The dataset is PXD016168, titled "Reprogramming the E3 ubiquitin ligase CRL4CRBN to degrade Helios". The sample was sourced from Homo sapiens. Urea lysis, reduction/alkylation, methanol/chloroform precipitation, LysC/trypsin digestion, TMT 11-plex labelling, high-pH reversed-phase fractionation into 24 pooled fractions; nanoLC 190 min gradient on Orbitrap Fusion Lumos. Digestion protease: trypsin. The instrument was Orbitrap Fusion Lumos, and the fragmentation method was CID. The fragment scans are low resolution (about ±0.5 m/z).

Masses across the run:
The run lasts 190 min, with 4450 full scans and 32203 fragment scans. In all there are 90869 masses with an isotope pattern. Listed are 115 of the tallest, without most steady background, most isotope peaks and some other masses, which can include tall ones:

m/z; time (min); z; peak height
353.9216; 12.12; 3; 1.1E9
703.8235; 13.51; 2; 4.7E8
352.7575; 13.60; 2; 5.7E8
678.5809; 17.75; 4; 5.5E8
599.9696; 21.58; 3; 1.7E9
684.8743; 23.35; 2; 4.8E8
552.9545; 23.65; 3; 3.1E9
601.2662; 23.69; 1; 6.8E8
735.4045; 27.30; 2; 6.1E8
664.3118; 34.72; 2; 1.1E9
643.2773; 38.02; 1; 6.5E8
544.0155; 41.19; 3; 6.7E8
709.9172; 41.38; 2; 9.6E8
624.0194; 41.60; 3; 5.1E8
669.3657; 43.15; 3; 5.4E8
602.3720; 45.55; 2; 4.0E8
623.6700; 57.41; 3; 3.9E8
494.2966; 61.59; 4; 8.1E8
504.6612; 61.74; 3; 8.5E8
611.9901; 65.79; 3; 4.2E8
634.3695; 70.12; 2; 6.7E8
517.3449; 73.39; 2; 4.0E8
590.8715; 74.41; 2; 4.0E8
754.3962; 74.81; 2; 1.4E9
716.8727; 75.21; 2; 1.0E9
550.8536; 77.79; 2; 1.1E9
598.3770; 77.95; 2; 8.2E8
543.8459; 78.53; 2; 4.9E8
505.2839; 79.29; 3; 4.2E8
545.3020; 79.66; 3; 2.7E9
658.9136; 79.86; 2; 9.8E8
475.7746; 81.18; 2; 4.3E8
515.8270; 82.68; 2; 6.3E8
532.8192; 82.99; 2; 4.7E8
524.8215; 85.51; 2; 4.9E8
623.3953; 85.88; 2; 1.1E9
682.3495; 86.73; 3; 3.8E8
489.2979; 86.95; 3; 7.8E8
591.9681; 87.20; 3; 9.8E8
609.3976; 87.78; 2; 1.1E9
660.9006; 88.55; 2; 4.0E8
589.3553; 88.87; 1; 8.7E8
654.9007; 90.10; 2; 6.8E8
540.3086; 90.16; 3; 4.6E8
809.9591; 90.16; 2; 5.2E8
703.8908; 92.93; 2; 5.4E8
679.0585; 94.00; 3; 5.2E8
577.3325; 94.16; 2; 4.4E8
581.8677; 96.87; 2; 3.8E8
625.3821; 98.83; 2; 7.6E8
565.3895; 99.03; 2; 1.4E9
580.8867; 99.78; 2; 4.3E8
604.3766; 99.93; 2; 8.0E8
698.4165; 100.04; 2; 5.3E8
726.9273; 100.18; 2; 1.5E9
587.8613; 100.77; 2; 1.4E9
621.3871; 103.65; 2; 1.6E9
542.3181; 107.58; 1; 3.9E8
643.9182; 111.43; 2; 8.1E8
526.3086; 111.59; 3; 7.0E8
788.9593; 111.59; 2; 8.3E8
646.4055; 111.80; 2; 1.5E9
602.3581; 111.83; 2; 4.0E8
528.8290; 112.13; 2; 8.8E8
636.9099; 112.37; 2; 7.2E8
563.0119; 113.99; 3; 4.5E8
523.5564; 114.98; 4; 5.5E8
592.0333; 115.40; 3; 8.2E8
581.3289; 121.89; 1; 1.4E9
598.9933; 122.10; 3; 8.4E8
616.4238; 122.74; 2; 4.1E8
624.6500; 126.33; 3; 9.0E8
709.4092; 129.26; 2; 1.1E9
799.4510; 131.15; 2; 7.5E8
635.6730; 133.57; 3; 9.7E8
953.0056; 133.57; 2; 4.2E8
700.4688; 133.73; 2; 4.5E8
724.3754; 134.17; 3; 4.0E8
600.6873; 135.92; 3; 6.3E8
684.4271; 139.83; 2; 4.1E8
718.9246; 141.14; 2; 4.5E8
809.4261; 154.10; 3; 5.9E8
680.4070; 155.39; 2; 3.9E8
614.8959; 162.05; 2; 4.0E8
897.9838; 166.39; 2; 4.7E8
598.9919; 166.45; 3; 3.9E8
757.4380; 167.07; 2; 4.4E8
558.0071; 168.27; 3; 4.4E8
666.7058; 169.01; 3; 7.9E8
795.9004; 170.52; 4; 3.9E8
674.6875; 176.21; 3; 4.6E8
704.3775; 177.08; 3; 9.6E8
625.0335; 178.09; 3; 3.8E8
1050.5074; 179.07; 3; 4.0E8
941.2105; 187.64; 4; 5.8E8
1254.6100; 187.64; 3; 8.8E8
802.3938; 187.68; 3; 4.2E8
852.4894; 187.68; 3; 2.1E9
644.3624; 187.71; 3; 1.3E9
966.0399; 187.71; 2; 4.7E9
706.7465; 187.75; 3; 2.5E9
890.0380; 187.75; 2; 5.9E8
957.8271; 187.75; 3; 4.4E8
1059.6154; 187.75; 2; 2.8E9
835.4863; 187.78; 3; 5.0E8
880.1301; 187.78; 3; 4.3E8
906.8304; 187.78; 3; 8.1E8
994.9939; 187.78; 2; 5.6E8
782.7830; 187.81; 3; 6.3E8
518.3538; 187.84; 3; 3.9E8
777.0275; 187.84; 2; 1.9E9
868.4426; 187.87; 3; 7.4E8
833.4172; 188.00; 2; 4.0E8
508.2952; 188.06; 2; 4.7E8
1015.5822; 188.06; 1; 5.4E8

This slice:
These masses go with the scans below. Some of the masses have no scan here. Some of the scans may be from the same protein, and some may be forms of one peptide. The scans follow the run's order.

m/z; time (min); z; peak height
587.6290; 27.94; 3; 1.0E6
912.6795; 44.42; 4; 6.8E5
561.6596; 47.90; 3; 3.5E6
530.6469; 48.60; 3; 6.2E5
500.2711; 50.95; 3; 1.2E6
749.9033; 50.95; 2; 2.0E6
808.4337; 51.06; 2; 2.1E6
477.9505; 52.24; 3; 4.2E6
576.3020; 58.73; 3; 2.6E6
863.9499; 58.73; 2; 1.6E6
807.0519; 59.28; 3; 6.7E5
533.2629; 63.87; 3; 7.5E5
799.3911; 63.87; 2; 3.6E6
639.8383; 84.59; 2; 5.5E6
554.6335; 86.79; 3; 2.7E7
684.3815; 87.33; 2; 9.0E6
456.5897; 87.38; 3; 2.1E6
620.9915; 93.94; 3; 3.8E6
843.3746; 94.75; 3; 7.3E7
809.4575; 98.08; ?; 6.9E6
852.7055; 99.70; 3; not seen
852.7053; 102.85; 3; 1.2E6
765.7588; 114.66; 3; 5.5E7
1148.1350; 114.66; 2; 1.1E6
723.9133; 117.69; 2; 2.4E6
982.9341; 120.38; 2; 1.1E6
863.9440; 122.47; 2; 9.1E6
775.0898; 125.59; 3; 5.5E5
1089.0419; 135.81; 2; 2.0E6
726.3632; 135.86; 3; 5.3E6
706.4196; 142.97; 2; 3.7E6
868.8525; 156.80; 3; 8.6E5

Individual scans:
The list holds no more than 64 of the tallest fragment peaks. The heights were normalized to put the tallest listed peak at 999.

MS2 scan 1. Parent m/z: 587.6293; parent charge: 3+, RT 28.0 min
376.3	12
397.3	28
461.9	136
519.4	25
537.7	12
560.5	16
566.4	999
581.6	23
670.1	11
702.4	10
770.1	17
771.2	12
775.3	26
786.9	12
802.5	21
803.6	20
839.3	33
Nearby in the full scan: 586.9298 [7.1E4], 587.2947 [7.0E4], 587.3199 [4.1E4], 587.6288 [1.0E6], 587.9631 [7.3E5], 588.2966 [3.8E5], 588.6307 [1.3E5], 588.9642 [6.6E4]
Call: [TMT6plex]-M[Oxidation]SMEDENFRK[TMT6plex], uncertain, 50%; [TMT6plex]-MSM[Oxidation]EDENFRK[TMT6plex], uncertain, 40%
Positional isomers that this scan does not fully resolve.
Protein: Zinc finger CCCH domain-containing protein 14 (ZC3H14, Q6PJT7)
Fragment annotation under the best match:
  397.3 y4^2
  461.9 y5^2
  519.4 y6^2
  581.6 precursor-H2O^3
  775.3 y4-H2O
  839.3 b5

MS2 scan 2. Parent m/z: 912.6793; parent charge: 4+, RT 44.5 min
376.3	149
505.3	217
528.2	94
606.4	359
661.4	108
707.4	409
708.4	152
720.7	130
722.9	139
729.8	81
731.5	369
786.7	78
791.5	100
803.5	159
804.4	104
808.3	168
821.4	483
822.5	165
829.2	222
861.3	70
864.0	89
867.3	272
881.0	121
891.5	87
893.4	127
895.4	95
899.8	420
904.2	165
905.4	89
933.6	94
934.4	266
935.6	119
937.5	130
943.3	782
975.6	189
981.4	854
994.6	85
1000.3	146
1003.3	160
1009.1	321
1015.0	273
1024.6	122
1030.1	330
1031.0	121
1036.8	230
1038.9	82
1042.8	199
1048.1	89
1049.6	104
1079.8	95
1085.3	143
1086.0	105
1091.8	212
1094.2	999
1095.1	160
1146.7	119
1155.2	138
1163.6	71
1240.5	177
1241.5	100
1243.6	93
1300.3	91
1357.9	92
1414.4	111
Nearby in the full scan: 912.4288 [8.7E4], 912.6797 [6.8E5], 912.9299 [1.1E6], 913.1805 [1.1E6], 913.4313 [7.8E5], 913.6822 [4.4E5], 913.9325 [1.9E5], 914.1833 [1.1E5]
Call: [TMT6plex]-AAC[Carbamidomethyl]EFSETDVTNTEHHQPSNNDLNTTEK[TMT6plex], secure, 99%
Protein: Breast cancer type 1 susceptibility protein (BRCA1, P38398)
Fragment annotation:
  376.3 y1
  505.3 y2
  606.4 y3
  661.4 b4
  707.4 y4
  708.4 y4+i
  731.5 y11^2
  803.5 y19^3 or y5-H2O
  808.3 b5
  821.4 y5
  822.5 y5+i
  864.0 y13^2
  867.3 b21^3 or a6
  893.4 b14^2
  895.4 b6
  934.4 y6
  943.3 b23^3
  981.4 b24^3
  1024.6 b7
  1030.1 b16^2
  1049.6 y7
  1094.2 b17^2
  1155.2 y18^2
  1163.6 y8
  1240.5 b9
  1241.5 b9+i
  1300.3 b21^2
  1414.4 b23^2

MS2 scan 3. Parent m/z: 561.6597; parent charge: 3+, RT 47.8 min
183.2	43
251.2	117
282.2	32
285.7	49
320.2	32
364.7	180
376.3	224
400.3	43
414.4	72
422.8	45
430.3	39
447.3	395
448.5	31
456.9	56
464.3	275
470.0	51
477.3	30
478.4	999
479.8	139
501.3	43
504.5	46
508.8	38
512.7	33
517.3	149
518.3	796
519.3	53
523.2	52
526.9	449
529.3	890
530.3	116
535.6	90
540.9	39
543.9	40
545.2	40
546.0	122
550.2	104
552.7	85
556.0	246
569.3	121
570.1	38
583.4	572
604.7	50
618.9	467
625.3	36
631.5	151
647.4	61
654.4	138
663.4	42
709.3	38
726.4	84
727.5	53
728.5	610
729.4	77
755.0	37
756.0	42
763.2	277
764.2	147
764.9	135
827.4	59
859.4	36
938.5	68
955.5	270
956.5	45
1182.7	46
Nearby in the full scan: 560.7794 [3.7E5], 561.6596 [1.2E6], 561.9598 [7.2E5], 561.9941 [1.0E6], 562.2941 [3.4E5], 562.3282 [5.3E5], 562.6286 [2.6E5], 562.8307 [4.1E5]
Call: [TMT6plex]-RDYYQPLAAK[TMT6plex], secure, 99%
Protein: GEM-interacting protein (GMIP, Q9P107)
Fragment annotation:
  251.2 b2^2
  364.7 y5^2
  376.3 y1
  414.4 b4^2
  430.3 y2-NH3
  447.3 y2
  448.5 y2+i
  478.4 b5^2
  518.3 y3
  519.3 y3+i
  526.9 b6^2
  556.0 precursor-H2O^3
  583.4 b7^2
  618.9 b8^2
  631.5 y4
  647.4 b3-NH3
  654.4 b9^2
  728.5 y5
  729.4 y5+i
  827.4 b4
  955.5 b5
  956.5 b5+i
  1182.7 y8

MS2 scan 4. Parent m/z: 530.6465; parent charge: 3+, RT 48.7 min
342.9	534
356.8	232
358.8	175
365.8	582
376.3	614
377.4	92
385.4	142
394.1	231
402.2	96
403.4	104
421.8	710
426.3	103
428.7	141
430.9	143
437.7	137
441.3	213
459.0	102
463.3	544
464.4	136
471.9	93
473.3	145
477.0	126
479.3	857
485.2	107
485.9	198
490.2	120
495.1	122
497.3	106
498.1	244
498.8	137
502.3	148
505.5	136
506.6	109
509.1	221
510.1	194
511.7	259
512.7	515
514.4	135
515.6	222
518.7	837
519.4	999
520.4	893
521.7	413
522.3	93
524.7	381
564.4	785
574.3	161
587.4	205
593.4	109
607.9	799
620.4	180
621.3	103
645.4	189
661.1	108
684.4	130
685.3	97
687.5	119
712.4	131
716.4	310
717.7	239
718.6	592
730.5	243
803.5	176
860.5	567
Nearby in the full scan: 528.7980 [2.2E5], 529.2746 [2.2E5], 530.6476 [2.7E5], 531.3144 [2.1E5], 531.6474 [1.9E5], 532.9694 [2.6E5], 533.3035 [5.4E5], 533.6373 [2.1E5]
Call: [TMT6plex]-SSAVAASGPLGSK[TMT6plex], secure, 99%
Protein: Centrosomal protein of 104 kDa (CEP104, O60308)
Fragment annotation:
  358.8 b6^2
  365.8 y5^2
  376.3 y1
  377.4 y1+i
  421.8 b8-H2O^2
  430.9 b8^2
  437.7 y7^2
  463.3 y2
  464.4 y2+i
  473.3 y8^2
  479.3 b9^2
  502.3 y3-H2O
  509.1 y9^2
  520.4 y3
  524.7 precursor-H2O^3
  564.4 b11^2
  574.3 b4
  607.9 b12^2
  645.4 b5
  716.4 b6
  730.5 y5
  803.5 b7
  860.5 b8

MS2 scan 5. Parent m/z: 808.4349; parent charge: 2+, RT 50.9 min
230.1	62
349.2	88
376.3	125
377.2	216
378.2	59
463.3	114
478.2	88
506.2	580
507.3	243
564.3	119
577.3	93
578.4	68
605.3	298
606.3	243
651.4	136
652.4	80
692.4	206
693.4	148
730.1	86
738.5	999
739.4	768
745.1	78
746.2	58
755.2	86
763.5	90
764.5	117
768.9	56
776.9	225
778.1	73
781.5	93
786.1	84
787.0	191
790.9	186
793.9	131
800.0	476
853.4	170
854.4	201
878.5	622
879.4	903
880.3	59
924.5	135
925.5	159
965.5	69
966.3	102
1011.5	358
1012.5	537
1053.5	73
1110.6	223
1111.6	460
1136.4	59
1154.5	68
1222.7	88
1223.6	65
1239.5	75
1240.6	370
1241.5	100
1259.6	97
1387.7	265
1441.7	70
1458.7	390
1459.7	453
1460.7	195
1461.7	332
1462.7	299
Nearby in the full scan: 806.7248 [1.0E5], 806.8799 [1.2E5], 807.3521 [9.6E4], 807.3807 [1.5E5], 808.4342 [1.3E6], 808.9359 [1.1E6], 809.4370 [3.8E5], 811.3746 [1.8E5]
Call: [TMT6plex]-FEVSADSSTSK[TMT6plex], secure, 99%
Protein: Breast cancer type 1 susceptibility protein (BRCA1, P38398)
Fragment annotation:
  349.2 a1
  376.3 y1
  377.2 b1
  378.2 b1+i
  463.3 y2
  478.2 a2
  506.2 b2
  507.3 b2+i
  564.3 y3
  577.3 a3
  605.3 b3
  651.4 y4
  692.4 b4
  738.5 y5
  763.5 b5
  853.4 y6
  878.5 b6
  924.5 y7
  965.5 b7
  1011.5 y8
  1110.6 y9
  1222.7 b10-H2O or y10-NH3
  1239.5 y10
  1240.6 b10
  1241.5 b10+i

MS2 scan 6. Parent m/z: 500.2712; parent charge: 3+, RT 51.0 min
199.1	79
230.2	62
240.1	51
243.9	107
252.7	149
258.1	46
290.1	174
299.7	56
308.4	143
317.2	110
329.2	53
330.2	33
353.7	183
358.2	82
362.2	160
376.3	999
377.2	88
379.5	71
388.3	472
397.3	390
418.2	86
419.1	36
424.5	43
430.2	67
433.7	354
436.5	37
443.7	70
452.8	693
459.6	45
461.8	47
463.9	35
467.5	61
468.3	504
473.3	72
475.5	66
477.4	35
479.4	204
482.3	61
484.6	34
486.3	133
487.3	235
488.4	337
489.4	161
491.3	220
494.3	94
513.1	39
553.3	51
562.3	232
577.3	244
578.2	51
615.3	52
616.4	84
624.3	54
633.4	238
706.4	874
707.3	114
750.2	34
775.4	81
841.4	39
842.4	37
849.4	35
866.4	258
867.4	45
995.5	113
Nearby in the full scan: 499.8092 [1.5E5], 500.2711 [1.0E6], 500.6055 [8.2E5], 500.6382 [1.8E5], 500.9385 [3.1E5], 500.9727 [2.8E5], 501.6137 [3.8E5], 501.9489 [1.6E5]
Call: [TMT6plex]-VTFEC[Carbamidomethyl]EQK[TMT6plex], secure, 99%
Protein: Breast cancer type 1 susceptibility protein (BRCA1, P38398)
Fragment annotation:
  252.7 y2^2
  317.2 y3^2
  329.2 b1
  353.7 b4^2
  358.2 y1-H2O
  376.3 y1
  377.2 y1+i
  388.3 y4-H2O^2
  397.3 y4^2
  430.2 b2
  433.7 b5^2
  452.8 y5-H2O^2
  461.8 y5^2
  486.3 y2-H2O
  487.3 y2-NH3
  494.3 precursor-H2O^3
  553.3 b7-H2O^2
  562.3 b7^2
  577.3 b3
  578.2 b3+i
  615.3 y3-H2O
  616.4 y3-NH3
  633.4 y3
  706.4 b4
  707.3 b4+i
  775.4 y4-H2O
  866.4 b5
  867.4 b5+i
  995.5 b6

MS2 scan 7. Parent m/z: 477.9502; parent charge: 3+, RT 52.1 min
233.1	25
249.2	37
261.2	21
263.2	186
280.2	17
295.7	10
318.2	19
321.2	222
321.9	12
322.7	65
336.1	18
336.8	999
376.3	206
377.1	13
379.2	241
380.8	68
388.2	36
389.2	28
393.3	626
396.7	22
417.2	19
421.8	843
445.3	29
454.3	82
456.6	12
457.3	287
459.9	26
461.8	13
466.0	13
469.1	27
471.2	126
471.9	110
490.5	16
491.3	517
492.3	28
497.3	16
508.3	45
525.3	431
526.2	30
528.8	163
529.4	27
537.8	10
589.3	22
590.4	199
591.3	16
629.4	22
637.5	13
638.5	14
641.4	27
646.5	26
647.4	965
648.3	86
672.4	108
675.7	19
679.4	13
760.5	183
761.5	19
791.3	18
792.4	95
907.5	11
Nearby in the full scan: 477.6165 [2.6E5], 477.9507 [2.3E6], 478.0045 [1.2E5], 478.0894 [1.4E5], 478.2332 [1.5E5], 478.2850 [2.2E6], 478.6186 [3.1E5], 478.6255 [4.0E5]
Call: [TMT6plex]-SAHFLGVDK[TMT6plex], secure, 99%
Protein: rRNA methyltransferase 1, mitochondrial (MRM1, Q6IN84)
Fragment annotation:
  263.2 b3^2
  336.8 b4^2
  376.3 y1
  377.1 y1+i
  380.8 y5^2
  388.2 b2
  393.3 b5^2
  421.8 b6^2
  445.3 y6-H2O^2
  454.3 y6^2
  471.2 b7^2
  491.3 y2
  492.3 y2+i
  525.3 b3
  526.2 b3+i
  528.8 b8^2
  590.4 y3
  591.3 y3+i
  629.4 y4-H2O
  647.4 y4
  648.3 y4+i
  672.4 b4
  760.5 y5
  761.5 y5+i
  907.5 y6

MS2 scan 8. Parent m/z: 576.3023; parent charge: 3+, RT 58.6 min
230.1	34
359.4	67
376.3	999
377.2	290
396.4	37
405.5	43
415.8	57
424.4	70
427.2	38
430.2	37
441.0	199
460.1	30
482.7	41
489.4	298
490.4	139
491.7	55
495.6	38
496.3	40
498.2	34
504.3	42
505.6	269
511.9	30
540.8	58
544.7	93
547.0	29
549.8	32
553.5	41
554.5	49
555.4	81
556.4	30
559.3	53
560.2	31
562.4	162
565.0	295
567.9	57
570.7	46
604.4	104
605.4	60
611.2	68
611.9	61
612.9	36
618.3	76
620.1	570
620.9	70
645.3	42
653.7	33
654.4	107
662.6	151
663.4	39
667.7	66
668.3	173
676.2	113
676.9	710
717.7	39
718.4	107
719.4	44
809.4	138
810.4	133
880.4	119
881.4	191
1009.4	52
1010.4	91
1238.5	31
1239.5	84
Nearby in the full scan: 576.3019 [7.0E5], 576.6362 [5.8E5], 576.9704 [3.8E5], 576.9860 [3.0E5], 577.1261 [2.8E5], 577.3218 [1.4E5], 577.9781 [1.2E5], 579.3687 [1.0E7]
Call: [TMT6plex]-EDTSFAENDIK[TMT6plex], secure, 99%
Protein: Breast cancer type 1 susceptibility protein (BRCA1, P38398)
Fragment annotation:
  376.3 y1
  377.2 y1+i
  424.4 y5^2
  441.0 b6^2
  489.4 y2
  496.3 b7-H2O^2
  505.6 b7^2
  562.4 b8^2
  604.4 y3
  620.1 b9^2
  718.4 y4
  719.4 y4+i
  809.4 b5
  880.4 b6
  1009.4 b7
  1238.5 b9

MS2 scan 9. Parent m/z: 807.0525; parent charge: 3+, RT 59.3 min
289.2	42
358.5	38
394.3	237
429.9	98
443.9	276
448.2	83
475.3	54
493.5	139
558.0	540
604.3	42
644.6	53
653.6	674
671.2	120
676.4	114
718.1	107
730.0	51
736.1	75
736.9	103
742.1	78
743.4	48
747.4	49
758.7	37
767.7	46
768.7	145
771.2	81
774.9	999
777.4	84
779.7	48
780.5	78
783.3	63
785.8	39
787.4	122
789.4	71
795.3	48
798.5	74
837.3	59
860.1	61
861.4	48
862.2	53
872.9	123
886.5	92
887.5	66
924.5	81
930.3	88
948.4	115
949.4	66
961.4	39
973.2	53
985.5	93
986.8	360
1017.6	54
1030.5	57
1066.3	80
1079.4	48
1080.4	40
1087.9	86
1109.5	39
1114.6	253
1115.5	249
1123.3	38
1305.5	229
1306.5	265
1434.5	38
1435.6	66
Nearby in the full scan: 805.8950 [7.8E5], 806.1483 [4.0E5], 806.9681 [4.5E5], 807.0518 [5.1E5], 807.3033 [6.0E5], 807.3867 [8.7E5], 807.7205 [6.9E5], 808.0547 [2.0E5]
Call: [TMT6plex]-HYGEAVVEPEMSNADISDAR, secure, 99%
Protein: Centrosomal protein of 104 kDa (CEP104, O60308)
Fragment annotation:
  394.3 b5^2
  443.9 b6^2
  448.2 y4
  493.5 b7^2
  558.0 b8^2
  653.6 y12^2
  671.2 b10^2
  676.4 y6
  718.1 y13^2
  736.9 b11^2
  747.4 y7
  787.4 b5
  861.4 y8
  872.9 b14^2
  886.5 b6
  887.5 b6+i
  930.3 b15^2 or y9-H2O
  948.4 y9
  949.4 y9+i
  985.5 b7
  986.8 b16^2
  1030.5 b17^2
  1079.4 y10
  1080.4 y10+i
  1087.9 b18^2
  1114.6 b8
  1123.3 b19^2
  1305.5 y12
  1434.5 y13

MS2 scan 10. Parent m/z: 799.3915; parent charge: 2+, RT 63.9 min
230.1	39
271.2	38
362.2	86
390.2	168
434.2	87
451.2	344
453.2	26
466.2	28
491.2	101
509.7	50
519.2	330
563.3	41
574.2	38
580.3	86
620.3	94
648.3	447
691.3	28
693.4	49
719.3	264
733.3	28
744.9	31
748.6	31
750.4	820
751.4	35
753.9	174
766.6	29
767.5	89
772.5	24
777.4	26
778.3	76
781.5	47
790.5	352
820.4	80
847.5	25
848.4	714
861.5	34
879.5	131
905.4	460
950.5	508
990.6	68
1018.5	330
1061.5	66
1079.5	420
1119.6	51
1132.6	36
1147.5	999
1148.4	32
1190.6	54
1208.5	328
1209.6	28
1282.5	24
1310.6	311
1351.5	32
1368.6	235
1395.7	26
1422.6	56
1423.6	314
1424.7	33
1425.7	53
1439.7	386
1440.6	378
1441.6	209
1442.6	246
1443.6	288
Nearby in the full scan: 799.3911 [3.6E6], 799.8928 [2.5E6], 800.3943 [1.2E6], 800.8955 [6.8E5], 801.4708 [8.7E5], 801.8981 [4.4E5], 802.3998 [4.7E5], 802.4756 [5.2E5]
Call: [TMT6plex]-C[Carbamidomethyl]EEAEGIEYLR, secure, 99%
Protein: Rap1 GTPase-activating protein 2 (RAP1GAP2, Q684P5)
Fragment annotation:
  271.2 y2-NH3
  362.2 a1
  390.2 b1
  434.2 y3-NH3
  451.2 y3
  491.2 a2
  519.2 b2
  563.3 y4-NH3
  580.3 y4
  620.3 a3
  648.3 b3
  691.3 a4
  693.4 y5
  719.3 b4
  733.3 y6-NH3
  750.4 y6
  751.4 y6+i
  790.5 precursor-H2O^2
  820.4 a5
  848.4 b5
  861.5 y7-H2O
  879.5 y7
  905.4 b6
  950.5 y8
  1018.5 b7
  1061.5 y9-H2O
  1079.5 y9
  1119.6 a8
  1147.5 b8
  1148.4 b8+i
  1190.6 y10-H2O
  1208.5 y10
  1209.6 y10+i
  1282.5 a9
  1310.6 b9
  1395.7 a10
  1423.6 b10
  1424.7 b10+i

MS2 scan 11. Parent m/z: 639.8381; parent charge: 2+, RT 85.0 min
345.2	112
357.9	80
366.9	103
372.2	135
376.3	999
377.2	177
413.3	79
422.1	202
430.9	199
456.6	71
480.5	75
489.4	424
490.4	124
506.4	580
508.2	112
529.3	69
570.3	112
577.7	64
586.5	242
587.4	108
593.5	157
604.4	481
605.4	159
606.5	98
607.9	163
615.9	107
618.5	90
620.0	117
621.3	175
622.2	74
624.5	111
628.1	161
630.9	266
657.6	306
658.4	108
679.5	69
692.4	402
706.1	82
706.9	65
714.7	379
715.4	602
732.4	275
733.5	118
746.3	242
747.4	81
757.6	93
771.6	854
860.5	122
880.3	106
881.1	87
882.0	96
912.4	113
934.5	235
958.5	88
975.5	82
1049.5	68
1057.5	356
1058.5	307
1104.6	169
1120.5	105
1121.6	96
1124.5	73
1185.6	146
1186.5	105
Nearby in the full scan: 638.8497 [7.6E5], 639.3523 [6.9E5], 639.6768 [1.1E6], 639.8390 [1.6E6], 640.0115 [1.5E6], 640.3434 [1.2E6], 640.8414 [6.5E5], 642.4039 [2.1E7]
Call: [TMT6plex]-DYIAPWER, secure, 99%
Protein: Nonsense-mediated mRNA decay factor SMG9 (SMG9, Q9H0W8)
Fragment annotation:
  345.2 b1
  480.5 a2
  508.2 b2
  570.3 y4-NH3
  621.3 b3
  622.2 b3+i
  630.9 precursor-H2O^2
  692.4 b4
  934.5 y7
  975.5 b6
  1104.6 b7

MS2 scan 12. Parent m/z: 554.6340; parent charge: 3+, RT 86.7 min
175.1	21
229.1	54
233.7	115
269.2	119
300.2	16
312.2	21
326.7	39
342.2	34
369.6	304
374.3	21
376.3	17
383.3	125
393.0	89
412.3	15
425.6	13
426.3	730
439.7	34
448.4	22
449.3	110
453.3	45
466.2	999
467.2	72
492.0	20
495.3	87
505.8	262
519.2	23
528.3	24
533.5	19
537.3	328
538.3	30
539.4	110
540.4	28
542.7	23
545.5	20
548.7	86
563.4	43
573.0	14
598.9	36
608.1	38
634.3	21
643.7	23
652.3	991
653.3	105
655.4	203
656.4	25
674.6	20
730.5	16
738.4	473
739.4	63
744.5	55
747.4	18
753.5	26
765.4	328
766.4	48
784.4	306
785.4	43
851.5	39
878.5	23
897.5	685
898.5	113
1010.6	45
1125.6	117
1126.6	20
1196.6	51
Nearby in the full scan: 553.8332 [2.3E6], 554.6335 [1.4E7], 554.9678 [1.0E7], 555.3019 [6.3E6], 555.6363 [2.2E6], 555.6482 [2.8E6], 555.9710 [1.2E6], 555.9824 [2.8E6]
Call: [TMT6plex]-YYVT[Formyl]IIDAPGHR, probable, 90%
Protein: Elongation factor 1-alpha 1 (EEF1A1, P68104) (or a close relative)
Fragment annotation:
  175.1 y1
  233.7 y4^2
  269.2 y5^2
  312.2 y2
  326.7 y6^2
  369.6 y10^3
  374.3 y7-H2O^2
  383.3 y7^2
  393.0 b4^2
  439.7 y8^2
  449.3 y4-NH3 or b5^2
  466.2 y4
  467.2 y4+i
  495.3 y9-H2O^2
  505.8 b6^2
  519.2 y5-H2O
  528.3 a2
  537.3 y5
  548.7 precursor-H2O^3
  563.4 b7^2
  598.9 b8^2
  634.3 y6-H2O
  652.3 y6
  653.3 y6+i
  655.4 b3
  656.4 b3+i
  744.5 b11^2
  765.4 y7
  784.4 b4
  785.4 b4+i
  878.5 y8
  897.5 b5
  898.5 b5+i
  1010.6 b6
  1125.6 b7
  1126.6 b7+i
  1196.6 b8

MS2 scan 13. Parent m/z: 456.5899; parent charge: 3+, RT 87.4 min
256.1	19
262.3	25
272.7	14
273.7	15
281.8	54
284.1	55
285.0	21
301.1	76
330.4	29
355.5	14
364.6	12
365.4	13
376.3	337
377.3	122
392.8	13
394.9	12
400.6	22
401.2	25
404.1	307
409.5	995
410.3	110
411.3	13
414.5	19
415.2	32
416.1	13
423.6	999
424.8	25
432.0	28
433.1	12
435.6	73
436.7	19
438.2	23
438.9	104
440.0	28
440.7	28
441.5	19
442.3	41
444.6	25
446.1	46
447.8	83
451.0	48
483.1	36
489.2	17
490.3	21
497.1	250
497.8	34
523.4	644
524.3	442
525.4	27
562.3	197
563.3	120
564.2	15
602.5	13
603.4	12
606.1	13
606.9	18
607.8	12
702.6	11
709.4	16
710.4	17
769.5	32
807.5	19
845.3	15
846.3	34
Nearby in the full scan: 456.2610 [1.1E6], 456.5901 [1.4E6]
Call: [TMT6plex]-ANM[Oxidation]PWFK[TMT6plex], secure, 99%
Protein: Elongation factor 1-alpha 1 (EEF1A1, P68104) (or a close relative)
Fragment annotation:
  262.3 y2^2
  301.1 b1
  330.4 b4^2
  376.3 y1
  377.3 y1+i
  404.1 y4^2
  415.2 b2
  423.6 b5^2
  497.1 b6^2
  523.4 y2
  562.3 b3

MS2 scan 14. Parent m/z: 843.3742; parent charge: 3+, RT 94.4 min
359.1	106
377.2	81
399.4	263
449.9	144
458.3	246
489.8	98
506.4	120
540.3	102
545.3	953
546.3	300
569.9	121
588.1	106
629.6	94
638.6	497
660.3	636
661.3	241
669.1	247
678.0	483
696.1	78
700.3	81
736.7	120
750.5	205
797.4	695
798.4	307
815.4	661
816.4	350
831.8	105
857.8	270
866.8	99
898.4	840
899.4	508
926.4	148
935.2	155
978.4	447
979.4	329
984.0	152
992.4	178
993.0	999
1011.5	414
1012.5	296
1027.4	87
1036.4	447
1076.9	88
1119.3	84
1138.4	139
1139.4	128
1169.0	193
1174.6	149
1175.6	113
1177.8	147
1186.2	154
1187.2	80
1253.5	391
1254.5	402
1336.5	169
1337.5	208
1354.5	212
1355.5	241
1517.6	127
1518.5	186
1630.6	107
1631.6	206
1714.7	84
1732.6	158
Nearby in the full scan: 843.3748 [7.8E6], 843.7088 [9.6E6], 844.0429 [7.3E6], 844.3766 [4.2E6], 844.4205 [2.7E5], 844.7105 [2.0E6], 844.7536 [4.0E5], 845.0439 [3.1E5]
Call: [TMT6plex]-FYC[Carbamidomethyl]DYC[Carbamidomethyl]DTYLTHDSPSVR, secure, 99%
Protein: U1 small nuclear ribonucleoprotein C (SNRPC, P09234)
Fragment annotation:
  377.2 b1
  399.4 y7^2
  449.9 y8^2
  458.3 y4
  489.8 b5^2
  506.4 y9^2
  540.3 b2
  545.3 y5
  546.3 y5+i
  569.9 b6^2
  588.1 y10^2
  638.6 y11^2
  660.3 y6
  661.3 y6+i
  696.1 y12^2
  700.3 b3
  750.5 b9-H2O^2
  797.4 y7
  798.4 y7+i
  815.4 b4
  816.4 b4+i
  866.8 b11^2
  898.4 y8
  899.4 y8+i
  935.2 b12^2
  978.4 b5
  979.4 b5+i
  992.4 b13^2
  1011.5 y9
  1012.5 y9+i
  1036.4 b14^2
  1076.9 y17^2
  1138.4 b6
  1174.6 y10
  1175.6 y10+i
  1177.8 b17^2
  1253.5 b7
  1336.5 b8-H2O
  1354.5 b8
  1517.6 b9
  1630.6 b10

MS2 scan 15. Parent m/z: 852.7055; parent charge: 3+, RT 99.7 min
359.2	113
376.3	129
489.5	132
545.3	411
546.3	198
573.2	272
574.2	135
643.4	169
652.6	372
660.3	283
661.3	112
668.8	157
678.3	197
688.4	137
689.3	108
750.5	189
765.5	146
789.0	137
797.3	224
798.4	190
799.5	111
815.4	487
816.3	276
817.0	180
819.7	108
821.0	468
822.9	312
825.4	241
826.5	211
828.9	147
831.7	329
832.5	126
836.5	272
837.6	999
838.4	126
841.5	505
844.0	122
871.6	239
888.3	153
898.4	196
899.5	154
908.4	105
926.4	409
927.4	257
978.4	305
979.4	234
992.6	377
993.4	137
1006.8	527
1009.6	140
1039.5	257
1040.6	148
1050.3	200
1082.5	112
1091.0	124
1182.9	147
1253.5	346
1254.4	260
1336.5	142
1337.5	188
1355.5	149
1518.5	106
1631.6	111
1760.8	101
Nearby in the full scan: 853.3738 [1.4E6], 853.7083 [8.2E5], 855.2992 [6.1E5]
Call: [TMT6plex]-FYC[Carbamidomethyl]DYC[Carbamidomethyl]DTYLTHDS[Formyl]PSVR, uncertain, 40%; [TMT6plex]-FYC[Carbamidomethyl]DYC[Carbamidomethyl]DTYLT[Formyl]HDSPSVR, outside chance, 35%; [TMT6plex]-FYC[Carbamidomethyl]DYC[Carbamidomethyl]DTYLTHDSPS[Formyl]VR, outside chance, 15%
Positional isomers that this scan does not fully resolve.
Protein: U1 small nuclear ribonucleoprotein C (SNRPC, P09234)
Fragment annotation under the best match:
  573.2 y5
  574.2 y5+i
  643.4 y11-H2O^2
  652.6 y11^2
  688.4 y6
  797.3 b4-H2O
  815.4 b4
  816.3 b4+i
  825.4 y7
  871.6 y14^2
  908.4 y8-H2O
  926.4 y8
  927.4 y8+i
  978.4 b5
  979.4 b5+i
  992.6 b13^2
  1039.5 y9
  1040.6 y9+i
  1050.3 b14^2
  1253.5 b7
  1254.4 b7+i
  1336.5 b8-H2O

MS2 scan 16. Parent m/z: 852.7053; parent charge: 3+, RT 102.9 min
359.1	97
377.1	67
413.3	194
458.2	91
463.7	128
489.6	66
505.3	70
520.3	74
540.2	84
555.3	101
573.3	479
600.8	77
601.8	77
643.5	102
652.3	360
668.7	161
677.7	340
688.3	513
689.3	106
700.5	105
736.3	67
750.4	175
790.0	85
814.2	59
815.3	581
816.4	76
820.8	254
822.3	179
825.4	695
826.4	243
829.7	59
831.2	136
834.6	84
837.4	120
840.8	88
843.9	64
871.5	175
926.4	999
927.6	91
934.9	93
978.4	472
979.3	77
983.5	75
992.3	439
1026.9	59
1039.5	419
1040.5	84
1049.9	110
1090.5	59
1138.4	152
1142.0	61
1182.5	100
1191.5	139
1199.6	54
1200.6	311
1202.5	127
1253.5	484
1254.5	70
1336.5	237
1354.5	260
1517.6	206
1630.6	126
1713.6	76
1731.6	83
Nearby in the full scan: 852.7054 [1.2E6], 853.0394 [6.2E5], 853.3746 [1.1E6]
Compared with scan 14, this peptide measures about 27.99 Da heavier. Recurring here: that scan's b6, b7, b8, b9, b10, b12^2, b13^2 and y4. Moved by the same mass, divided by the ion's charge: scan 14's b14^2 to 1049.9, b17^2 to 1191.5, y5 to 573.3, y6 to 688.3, y7 to 825.4.
Call: [TMT6plex]-FYC[Carbamidomethyl]DYC[Carbamidomethyl]DTYLTHDS[Formyl]PSVR, probable, 85%
Protein: U1 small nuclear ribonucleoprotein C (SNRPC, P09234)
Fragment annotation:
  377.1 b1
  413.3 y7^2
  458.2 y4
  463.7 y8^2
  520.3 y9^2
  540.2 b2
  555.3 y5-H2O
  573.3 y5
  601.8 y10^2
  643.5 y11-H2O^2
  652.3 y11^2
  677.7 b8^2
  688.3 y6
  689.3 y6+i
  750.4 b9-H2O^2
  790.0 y13^2
  815.3 b4
  816.4 b4+i
  825.4 y7
  826.4 y7+i
  871.5 y14^2
  926.4 y8
  927.6 y8+i
  934.9 b12^2
  978.4 b5
  979.3 b5+i
  983.5 b13-H2O^2
  992.3 b13^2
  1039.5 y9
  1040.5 y9+i
  1049.9 b14^2
  1090.5 y17^2
  1138.4 b6
  1142.0 b16^2
  1182.5 b17-H2O^2
  1191.5 b17^2
  1202.5 y10
  1253.5 b7
  1254.5 b7+i
  1336.5 b8-H2O
  1354.5 b8
  1517.6 b9
  1630.6 b10
  1713.6 b11-H2O
  1731.6 b11

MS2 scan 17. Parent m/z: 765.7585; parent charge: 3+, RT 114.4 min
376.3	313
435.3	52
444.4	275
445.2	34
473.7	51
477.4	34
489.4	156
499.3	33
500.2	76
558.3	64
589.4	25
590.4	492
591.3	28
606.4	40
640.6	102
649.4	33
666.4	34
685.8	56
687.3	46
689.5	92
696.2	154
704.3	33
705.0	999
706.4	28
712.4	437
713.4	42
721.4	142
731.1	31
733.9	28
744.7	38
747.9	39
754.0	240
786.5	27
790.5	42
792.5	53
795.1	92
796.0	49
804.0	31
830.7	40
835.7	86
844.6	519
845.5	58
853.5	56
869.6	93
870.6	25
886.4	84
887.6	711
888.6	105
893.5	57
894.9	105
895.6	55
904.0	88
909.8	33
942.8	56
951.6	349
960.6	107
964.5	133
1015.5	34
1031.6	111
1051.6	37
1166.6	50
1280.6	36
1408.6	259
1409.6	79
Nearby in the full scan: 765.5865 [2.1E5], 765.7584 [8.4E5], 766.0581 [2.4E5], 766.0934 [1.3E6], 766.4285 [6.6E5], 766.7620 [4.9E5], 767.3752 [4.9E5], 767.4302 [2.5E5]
Call: [TMT6plex]-SQIFSTASDNQPTVTIK[TMT6plex], secure, 99%
Protein: Endoplasmic reticulum chaperone BiP (HSPA5, P11021)
Fragment annotation:
  376.3 y1
  444.4 y6^2
  489.4 y2
  558.3 b3
  590.4 y3
  591.3 y3+i
  640.6 b10^2
  666.4 y10^2
  687.3 b4-H2O
  689.5 y4
  705.0 b11^2
  790.5 y5
  792.5 b5
  795.1 b13-H2O^2
  804.0 b13^2
  844.6 b14-H2O^2
  853.5 b14^2
  869.6 y14^2
  887.6 y6
  888.6 y6+i
  893.5 b6
  894.9 b15-H2O^2
  904.0 b15^2
  951.6 b16-H2O^2
  960.6 b16^2
  964.5 b7
  1015.5 y7
  1051.6 b8
  1166.6 b9
  1280.6 b10
  1408.6 b11
  1409.6 b11+i

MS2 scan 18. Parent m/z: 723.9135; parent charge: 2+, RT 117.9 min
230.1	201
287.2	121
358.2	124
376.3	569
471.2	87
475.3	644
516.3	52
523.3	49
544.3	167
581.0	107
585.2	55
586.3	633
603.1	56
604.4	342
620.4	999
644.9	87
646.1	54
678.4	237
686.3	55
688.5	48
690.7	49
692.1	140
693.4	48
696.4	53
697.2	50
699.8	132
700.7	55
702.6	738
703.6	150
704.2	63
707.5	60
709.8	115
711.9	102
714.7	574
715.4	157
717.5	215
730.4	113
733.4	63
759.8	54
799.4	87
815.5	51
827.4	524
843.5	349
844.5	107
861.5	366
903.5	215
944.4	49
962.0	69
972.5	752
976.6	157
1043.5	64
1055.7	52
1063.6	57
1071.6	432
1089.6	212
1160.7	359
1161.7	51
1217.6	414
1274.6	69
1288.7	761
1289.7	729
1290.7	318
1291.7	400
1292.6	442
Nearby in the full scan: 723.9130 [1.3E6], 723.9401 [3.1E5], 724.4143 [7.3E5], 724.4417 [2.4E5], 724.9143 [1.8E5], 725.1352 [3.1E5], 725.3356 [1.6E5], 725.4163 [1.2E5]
Call: [TMT6plex]-GPC[Carbamidomethyl]WLEVK[TMT6plex], secure, 99%
Protein: DNA polymerase alpha catalytic subunit (POLA1, P09884)
Fragment annotation:
  287.2 b1
  358.2 y1-H2O
  376.3 y1
  475.3 y2
  516.3 a3
  523.3 y6-H2O^2
  544.3 b3
  581.0 y7^2
  586.3 y3-H2O
  604.4 y3
  714.7 precursor-H2O^2
  717.5 y4
  730.4 b4
  815.5 a5
  843.5 b5
  844.5 b5+i
  903.5 y5
  972.5 b6
  1043.5 a7
  1063.6 y6
  1071.6 b7
  1160.7 y7
  1161.7 y7+i

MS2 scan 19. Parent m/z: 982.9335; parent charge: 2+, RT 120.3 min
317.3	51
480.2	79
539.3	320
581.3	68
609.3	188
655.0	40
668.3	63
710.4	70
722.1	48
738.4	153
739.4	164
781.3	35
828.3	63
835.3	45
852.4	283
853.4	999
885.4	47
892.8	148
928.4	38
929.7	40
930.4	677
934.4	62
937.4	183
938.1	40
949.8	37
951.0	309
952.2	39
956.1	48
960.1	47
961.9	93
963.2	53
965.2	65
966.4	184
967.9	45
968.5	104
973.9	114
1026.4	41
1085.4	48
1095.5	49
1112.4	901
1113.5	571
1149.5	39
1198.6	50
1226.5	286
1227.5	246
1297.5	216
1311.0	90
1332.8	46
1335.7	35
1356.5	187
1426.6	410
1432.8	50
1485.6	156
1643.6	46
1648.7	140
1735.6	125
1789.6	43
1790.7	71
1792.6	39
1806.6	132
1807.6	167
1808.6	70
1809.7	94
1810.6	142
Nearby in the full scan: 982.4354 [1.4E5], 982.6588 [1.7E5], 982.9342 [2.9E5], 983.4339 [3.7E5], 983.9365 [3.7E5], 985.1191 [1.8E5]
Call: [TMT6plex]-SYEEDMEIAEGC[Carbamidomethyl]FR, secure, 99%
Protein: RNA helicase aquarius (AQR, O60306)
Fragment annotation:
  317.3 b1
  480.2 b2
  539.3 y4
  581.3 a3
  609.3 b3
  668.3 y5
  710.4 a4
  738.4 b4
  739.4 y6
  852.4 y7
  853.4 b5
  966.4 b6-H2O
  973.9 precursor-H2O^2
  1085.4 a7
  1112.4 y9
  1198.6 a8
  1226.5 b8
  1227.5 y10
  1297.5 b9
  1356.5 y11
  1426.6 b10
  1485.6 y12
  1643.6 b12
  1648.7 y13
  1790.7 b13

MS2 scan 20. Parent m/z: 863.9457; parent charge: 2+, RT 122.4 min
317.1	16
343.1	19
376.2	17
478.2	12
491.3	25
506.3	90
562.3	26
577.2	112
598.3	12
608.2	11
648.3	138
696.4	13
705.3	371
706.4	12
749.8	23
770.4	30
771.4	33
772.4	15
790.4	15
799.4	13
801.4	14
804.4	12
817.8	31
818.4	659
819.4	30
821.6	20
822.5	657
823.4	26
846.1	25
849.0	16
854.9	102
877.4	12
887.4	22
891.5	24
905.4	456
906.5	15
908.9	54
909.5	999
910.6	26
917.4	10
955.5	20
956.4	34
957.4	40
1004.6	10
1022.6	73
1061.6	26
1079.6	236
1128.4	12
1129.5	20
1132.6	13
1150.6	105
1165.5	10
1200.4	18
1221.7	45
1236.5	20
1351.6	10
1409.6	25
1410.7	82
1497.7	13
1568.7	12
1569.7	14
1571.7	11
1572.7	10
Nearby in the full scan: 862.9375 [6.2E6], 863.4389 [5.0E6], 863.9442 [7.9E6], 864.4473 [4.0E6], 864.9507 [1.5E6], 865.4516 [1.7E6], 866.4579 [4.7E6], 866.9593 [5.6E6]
Call: [Acetyl]-SVNYAAGLSPYADK[TMT6plex], secure, 99%
Protein: NAD-dependent protein deacylase sirtuin-6 (SIRT6, Q8N6T7)
Fragment annotation:
  376.2 y1
  491.3 y2
  506.3 b4
  562.3 y3
  577.2 b5
  648.3 b6
  705.3 b7
  706.4 b7+i
  749.8 y12^2
  818.4 b8
  819.4 b8+i
  822.5 y5
  823.4 y5+i
  854.9 precursor-H2O^2
  887.4 b9-H2O
  891.5 y6-H2O
  905.4 b9
  906.5 b9+i
  909.5 y6
  910.6 y6+i
  1022.6 y7
  1061.6 y8-H2O
  1079.6 y8
  1150.6 y9
  1221.7 y10

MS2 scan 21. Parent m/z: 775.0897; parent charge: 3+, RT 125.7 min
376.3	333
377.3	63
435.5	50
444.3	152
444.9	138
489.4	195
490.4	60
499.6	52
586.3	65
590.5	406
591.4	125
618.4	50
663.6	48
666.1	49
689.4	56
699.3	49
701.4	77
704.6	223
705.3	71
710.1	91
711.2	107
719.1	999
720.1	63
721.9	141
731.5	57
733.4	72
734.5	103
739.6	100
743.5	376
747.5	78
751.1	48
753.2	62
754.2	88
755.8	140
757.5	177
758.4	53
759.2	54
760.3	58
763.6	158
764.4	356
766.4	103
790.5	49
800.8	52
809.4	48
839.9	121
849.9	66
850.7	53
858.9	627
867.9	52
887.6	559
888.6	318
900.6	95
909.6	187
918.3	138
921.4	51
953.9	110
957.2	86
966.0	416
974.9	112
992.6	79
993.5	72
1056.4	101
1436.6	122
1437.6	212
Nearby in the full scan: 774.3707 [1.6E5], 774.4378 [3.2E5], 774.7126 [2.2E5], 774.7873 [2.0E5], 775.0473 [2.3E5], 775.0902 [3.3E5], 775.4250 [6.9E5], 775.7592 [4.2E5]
Relative to scan 17, the neutral mass is about 27.99 Da heavier. Shared peaks include scan 17's y1, y2, y3, y4, y5, y6 and y6^2. Shifted by that mass, divided by the ion's charge: that scan's b3 to 586.3, b6 to 921.4, b7 to 992.6, b11 to 1436.6, b11^2 to 719.1.
Call: [TMT6plex]-S[Formyl]QIFSTASDNQPTVTIK[TMT6plex], uncertain, 55%; [TMT6plex]-SQIFST[Formyl]ASDNQPTVTIK[TMT6plex], outside chance, 15%; [TMT6plex]-SQIFS[Formyl]TASDNQPTVTIK[TMT6plex], outside chance, 10%
Positional isomers that this scan does not fully resolve.
Protein: Endoplasmic reticulum chaperone BiP (HSPA5, P11021)
Fragment annotation under the best match:
  376.3 y1
  377.3 y1+i
  444.3 y6^2
  489.4 y2
  490.4 y2+i
  586.3 b3
  590.5 y3
  591.4 y3+i
  689.4 y4
  710.1 b11-H2O^2
  719.1 b11^2
  733.4 b4
  743.5 y12-H2O^2
  790.5 y5
  887.6 y6
  888.6 y6+i
  918.3 b15^2
  921.4 b6
  966.0 b16-H2O^2
  974.9 b16^2
  992.6 b7
  1436.6 b11

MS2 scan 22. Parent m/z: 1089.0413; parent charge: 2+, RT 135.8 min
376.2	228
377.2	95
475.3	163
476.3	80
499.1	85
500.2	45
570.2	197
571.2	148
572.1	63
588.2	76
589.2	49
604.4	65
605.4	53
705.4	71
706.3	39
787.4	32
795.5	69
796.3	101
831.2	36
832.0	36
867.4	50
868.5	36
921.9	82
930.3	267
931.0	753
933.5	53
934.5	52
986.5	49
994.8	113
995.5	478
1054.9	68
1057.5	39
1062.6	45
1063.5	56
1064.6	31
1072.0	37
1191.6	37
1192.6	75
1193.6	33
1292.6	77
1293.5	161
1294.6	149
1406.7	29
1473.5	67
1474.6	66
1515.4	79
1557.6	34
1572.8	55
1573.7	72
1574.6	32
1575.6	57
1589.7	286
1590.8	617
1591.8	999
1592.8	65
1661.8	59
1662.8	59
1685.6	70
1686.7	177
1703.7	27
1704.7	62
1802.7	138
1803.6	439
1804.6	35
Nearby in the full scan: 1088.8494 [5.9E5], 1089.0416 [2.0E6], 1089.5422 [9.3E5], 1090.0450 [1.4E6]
Call: [Acetyl]-M[Oxidation]EPTAPSLTEEDLTEVK[TMT6plex], secure, 99%
Protein: B-cell lymphoma/leukemia 10 (BCL10, O95999)
Fragment annotation:
  376.2 y1
  475.3 y2
  499.1 b4-H2O
  570.2 b5-H2O
  588.2 b5
  604.4 y3
  705.4 y4
  706.3 y4+i
  795.5 y12^2
  867.4 b8-H2O
  868.5 b8-H2O+i
  930.3 y15^2
  933.5 y6
  986.5 b9
  994.8 y16^2
  1062.6 y7
  1191.6 y8
  1292.6 y9
  1572.8 y12-NH3
  1573.7 b14
  1574.6 b14+i
  1589.7 y12
  1685.6 b15-NH3

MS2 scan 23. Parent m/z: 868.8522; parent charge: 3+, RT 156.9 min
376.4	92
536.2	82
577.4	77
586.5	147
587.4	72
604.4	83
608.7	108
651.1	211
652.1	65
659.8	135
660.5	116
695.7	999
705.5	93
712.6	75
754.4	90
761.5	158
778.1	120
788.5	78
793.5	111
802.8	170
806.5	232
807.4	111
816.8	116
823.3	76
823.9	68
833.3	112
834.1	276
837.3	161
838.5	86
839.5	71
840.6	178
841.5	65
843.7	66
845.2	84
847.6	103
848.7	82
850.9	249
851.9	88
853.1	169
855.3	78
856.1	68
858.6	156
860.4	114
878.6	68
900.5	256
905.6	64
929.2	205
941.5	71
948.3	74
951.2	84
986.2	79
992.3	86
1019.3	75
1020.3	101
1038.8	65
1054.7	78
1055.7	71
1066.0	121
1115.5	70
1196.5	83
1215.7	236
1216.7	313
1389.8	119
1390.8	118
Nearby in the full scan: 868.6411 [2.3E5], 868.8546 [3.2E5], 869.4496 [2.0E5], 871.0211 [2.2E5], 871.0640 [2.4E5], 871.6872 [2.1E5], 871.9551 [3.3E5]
Call: [TMT6plex]-K[TMT6plex]PGMVVTFAPVNVTTEVK[TMT6plex], secure, 99%
Protein: Elongation factor 1-alpha 1 (EEF1A1, P68104) (or a close relative)
Fragment annotation:
  376.4 y1
  536.2 b6^2
  586.5 b7^2 or y3-H2O
  604.4 y3
  608.7 y9^2
  695.7 b9^2
  705.5 y4
  788.5 y5-H2O
  793.5 b11^2
  806.5 y5
  807.4 y5+i
  850.9 b12^2
  900.5 b13^2
  905.6 y6
  941.5 b14-H2O^2
  992.3 b15-H2O^2
  1066.0 b16^2
  1115.5 b17^2
  1215.7 y9
  1389.8 b9
  1390.8 b9+i

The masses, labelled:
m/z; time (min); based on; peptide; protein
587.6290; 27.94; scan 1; [TMT6plex]-M[Oxidation]SMEDENFRK[TMT6plex] (site uncertain); ZC3H14
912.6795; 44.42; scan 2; [TMT6plex]-AAC[Carbamidomethyl]EFSETDVTNTEHHQPSNNDLNTTEK[TMT6plex]; BRCA1
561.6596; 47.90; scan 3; [TMT6plex]-RDYYQPLAAK[TMT6plex]; GMIP
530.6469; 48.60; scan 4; [TMT6plex]-SSAVAASGPLGSK[TMT6plex]; CEP104
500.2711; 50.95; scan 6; [TMT6plex]-VTFEC[Carbamidomethyl]EQK[TMT6plex]; BRCA1
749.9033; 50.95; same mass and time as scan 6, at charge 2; [TMT6plex]-VTFEC[Carbamidomethyl]EQK[TMT6plex]; BRCA1
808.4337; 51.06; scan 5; [TMT6plex]-FEVSADSSTSK[TMT6plex]; BRCA1
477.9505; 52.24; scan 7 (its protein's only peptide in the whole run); [TMT6plex]-SAHFLGVDK[TMT6plex]; MRM1 (rests on one peptide)
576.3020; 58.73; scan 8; [TMT6plex]-EDTSFAENDIK[TMT6plex]; BRCA1
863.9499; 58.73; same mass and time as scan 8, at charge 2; [TMT6plex]-EDTSFAENDIK[TMT6plex]; BRCA1
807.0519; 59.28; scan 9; [TMT6plex]-HYGEAVVEPEMSNADISDAR; CEP104
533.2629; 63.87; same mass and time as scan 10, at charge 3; [TMT6plex]-C[Carbamidomethyl]EEAEGIEYLR; RAP1GAP2
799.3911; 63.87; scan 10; [TMT6plex]-C[Carbamidomethyl]EEAEGIEYLR; RAP1GAP2
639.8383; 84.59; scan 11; [TMT6plex]-DYIAPWER; SMG9
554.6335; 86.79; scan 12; [TMT6plex]-YYVT[Formyl]IIDAPGHR; EEF1A1 (or a close relative)
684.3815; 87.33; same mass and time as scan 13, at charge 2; [TMT6plex]-ANM[Oxidation]PWFK[TMT6plex]; EEF1A1 (or a close relative)
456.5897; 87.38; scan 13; [TMT6plex]-ANM[Oxidation]PWFK[TMT6plex]; EEF1A1 (or a close relative)
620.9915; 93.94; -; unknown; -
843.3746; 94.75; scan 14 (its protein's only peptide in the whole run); [TMT6plex]-FYC[Carbamidomethyl]DYC[Carbamidomethyl]DTYLTHDSPSVR; SNRPC (rests on one peptide)
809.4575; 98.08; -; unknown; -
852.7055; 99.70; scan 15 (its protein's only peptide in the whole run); [TMT6plex]-FYC[Carbamidomethyl]DYC[Carbamidomethyl]DTYLTHDS[Formyl]PSVR (site uncertain); SNRPC (rests on one peptide)
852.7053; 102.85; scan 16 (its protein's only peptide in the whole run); [TMT6plex]-FYC[Carbamidomethyl]DYC[Carbamidomethyl]DTYLTHDS[Formyl]PSVR; SNRPC (rests on one peptide)
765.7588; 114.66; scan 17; [TMT6plex]-SQIFSTASDNQPTVTIK[TMT6plex]; HSPA5
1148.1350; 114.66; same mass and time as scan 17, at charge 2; [TMT6plex]-SQIFSTASDNQPTVTIK[TMT6plex]; HSPA5
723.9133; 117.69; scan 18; [TMT6plex]-GPC[Carbamidomethyl]WLEVK[TMT6plex]; POLA1
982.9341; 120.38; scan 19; [TMT6plex]-SYEEDMEIAEGC[Carbamidomethyl]FR; AQR
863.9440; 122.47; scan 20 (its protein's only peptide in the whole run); [Acetyl]-SVNYAAGLSPYADK[TMT6plex]; SIRT6 (rests on one peptide)
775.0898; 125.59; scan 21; [TMT6plex]-S[Formyl]QIFSTASDNQPTVTIK[TMT6plex] (site uncertain); HSPA5
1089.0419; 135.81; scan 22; [Acetyl]-M[Oxidation]EPTAPSLTEEDLTEVK[TMT6plex]; BCL10
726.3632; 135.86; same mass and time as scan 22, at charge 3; [Acetyl]-M[Oxidation]EPTAPSLTEEDLTEVK[TMT6plex]; BCL10
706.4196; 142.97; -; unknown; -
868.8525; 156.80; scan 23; [TMT6plex]-K[TMT6plex]PGMVVTFAPVNVTTEVK[TMT6plex]; EEF1A1 (or a close relative)

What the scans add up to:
- Scans 2, 5, 6 and 8: 4 peptides of Breast cancer type 1 susceptibility protein (BRCA1, P38398). These scans cover residues 224-251, 899-906, 1161-1171 and 1477-1487 of its 1863 residues.
- Scans 4 and 9: 2 peptides of Centrosomal protein of 104 kDa (CEP104, O60308). These scans cover residues 390-409 and 890-902 of its 925 residues.
- Scans 12, 13 and 23: 3 peptides of Elongation factor 1-alpha 1 (EEF1A1, P68104). These scans cover residues 85-96, 206-212 and 273-290 of its 462 residues. Each could also come from a close relative.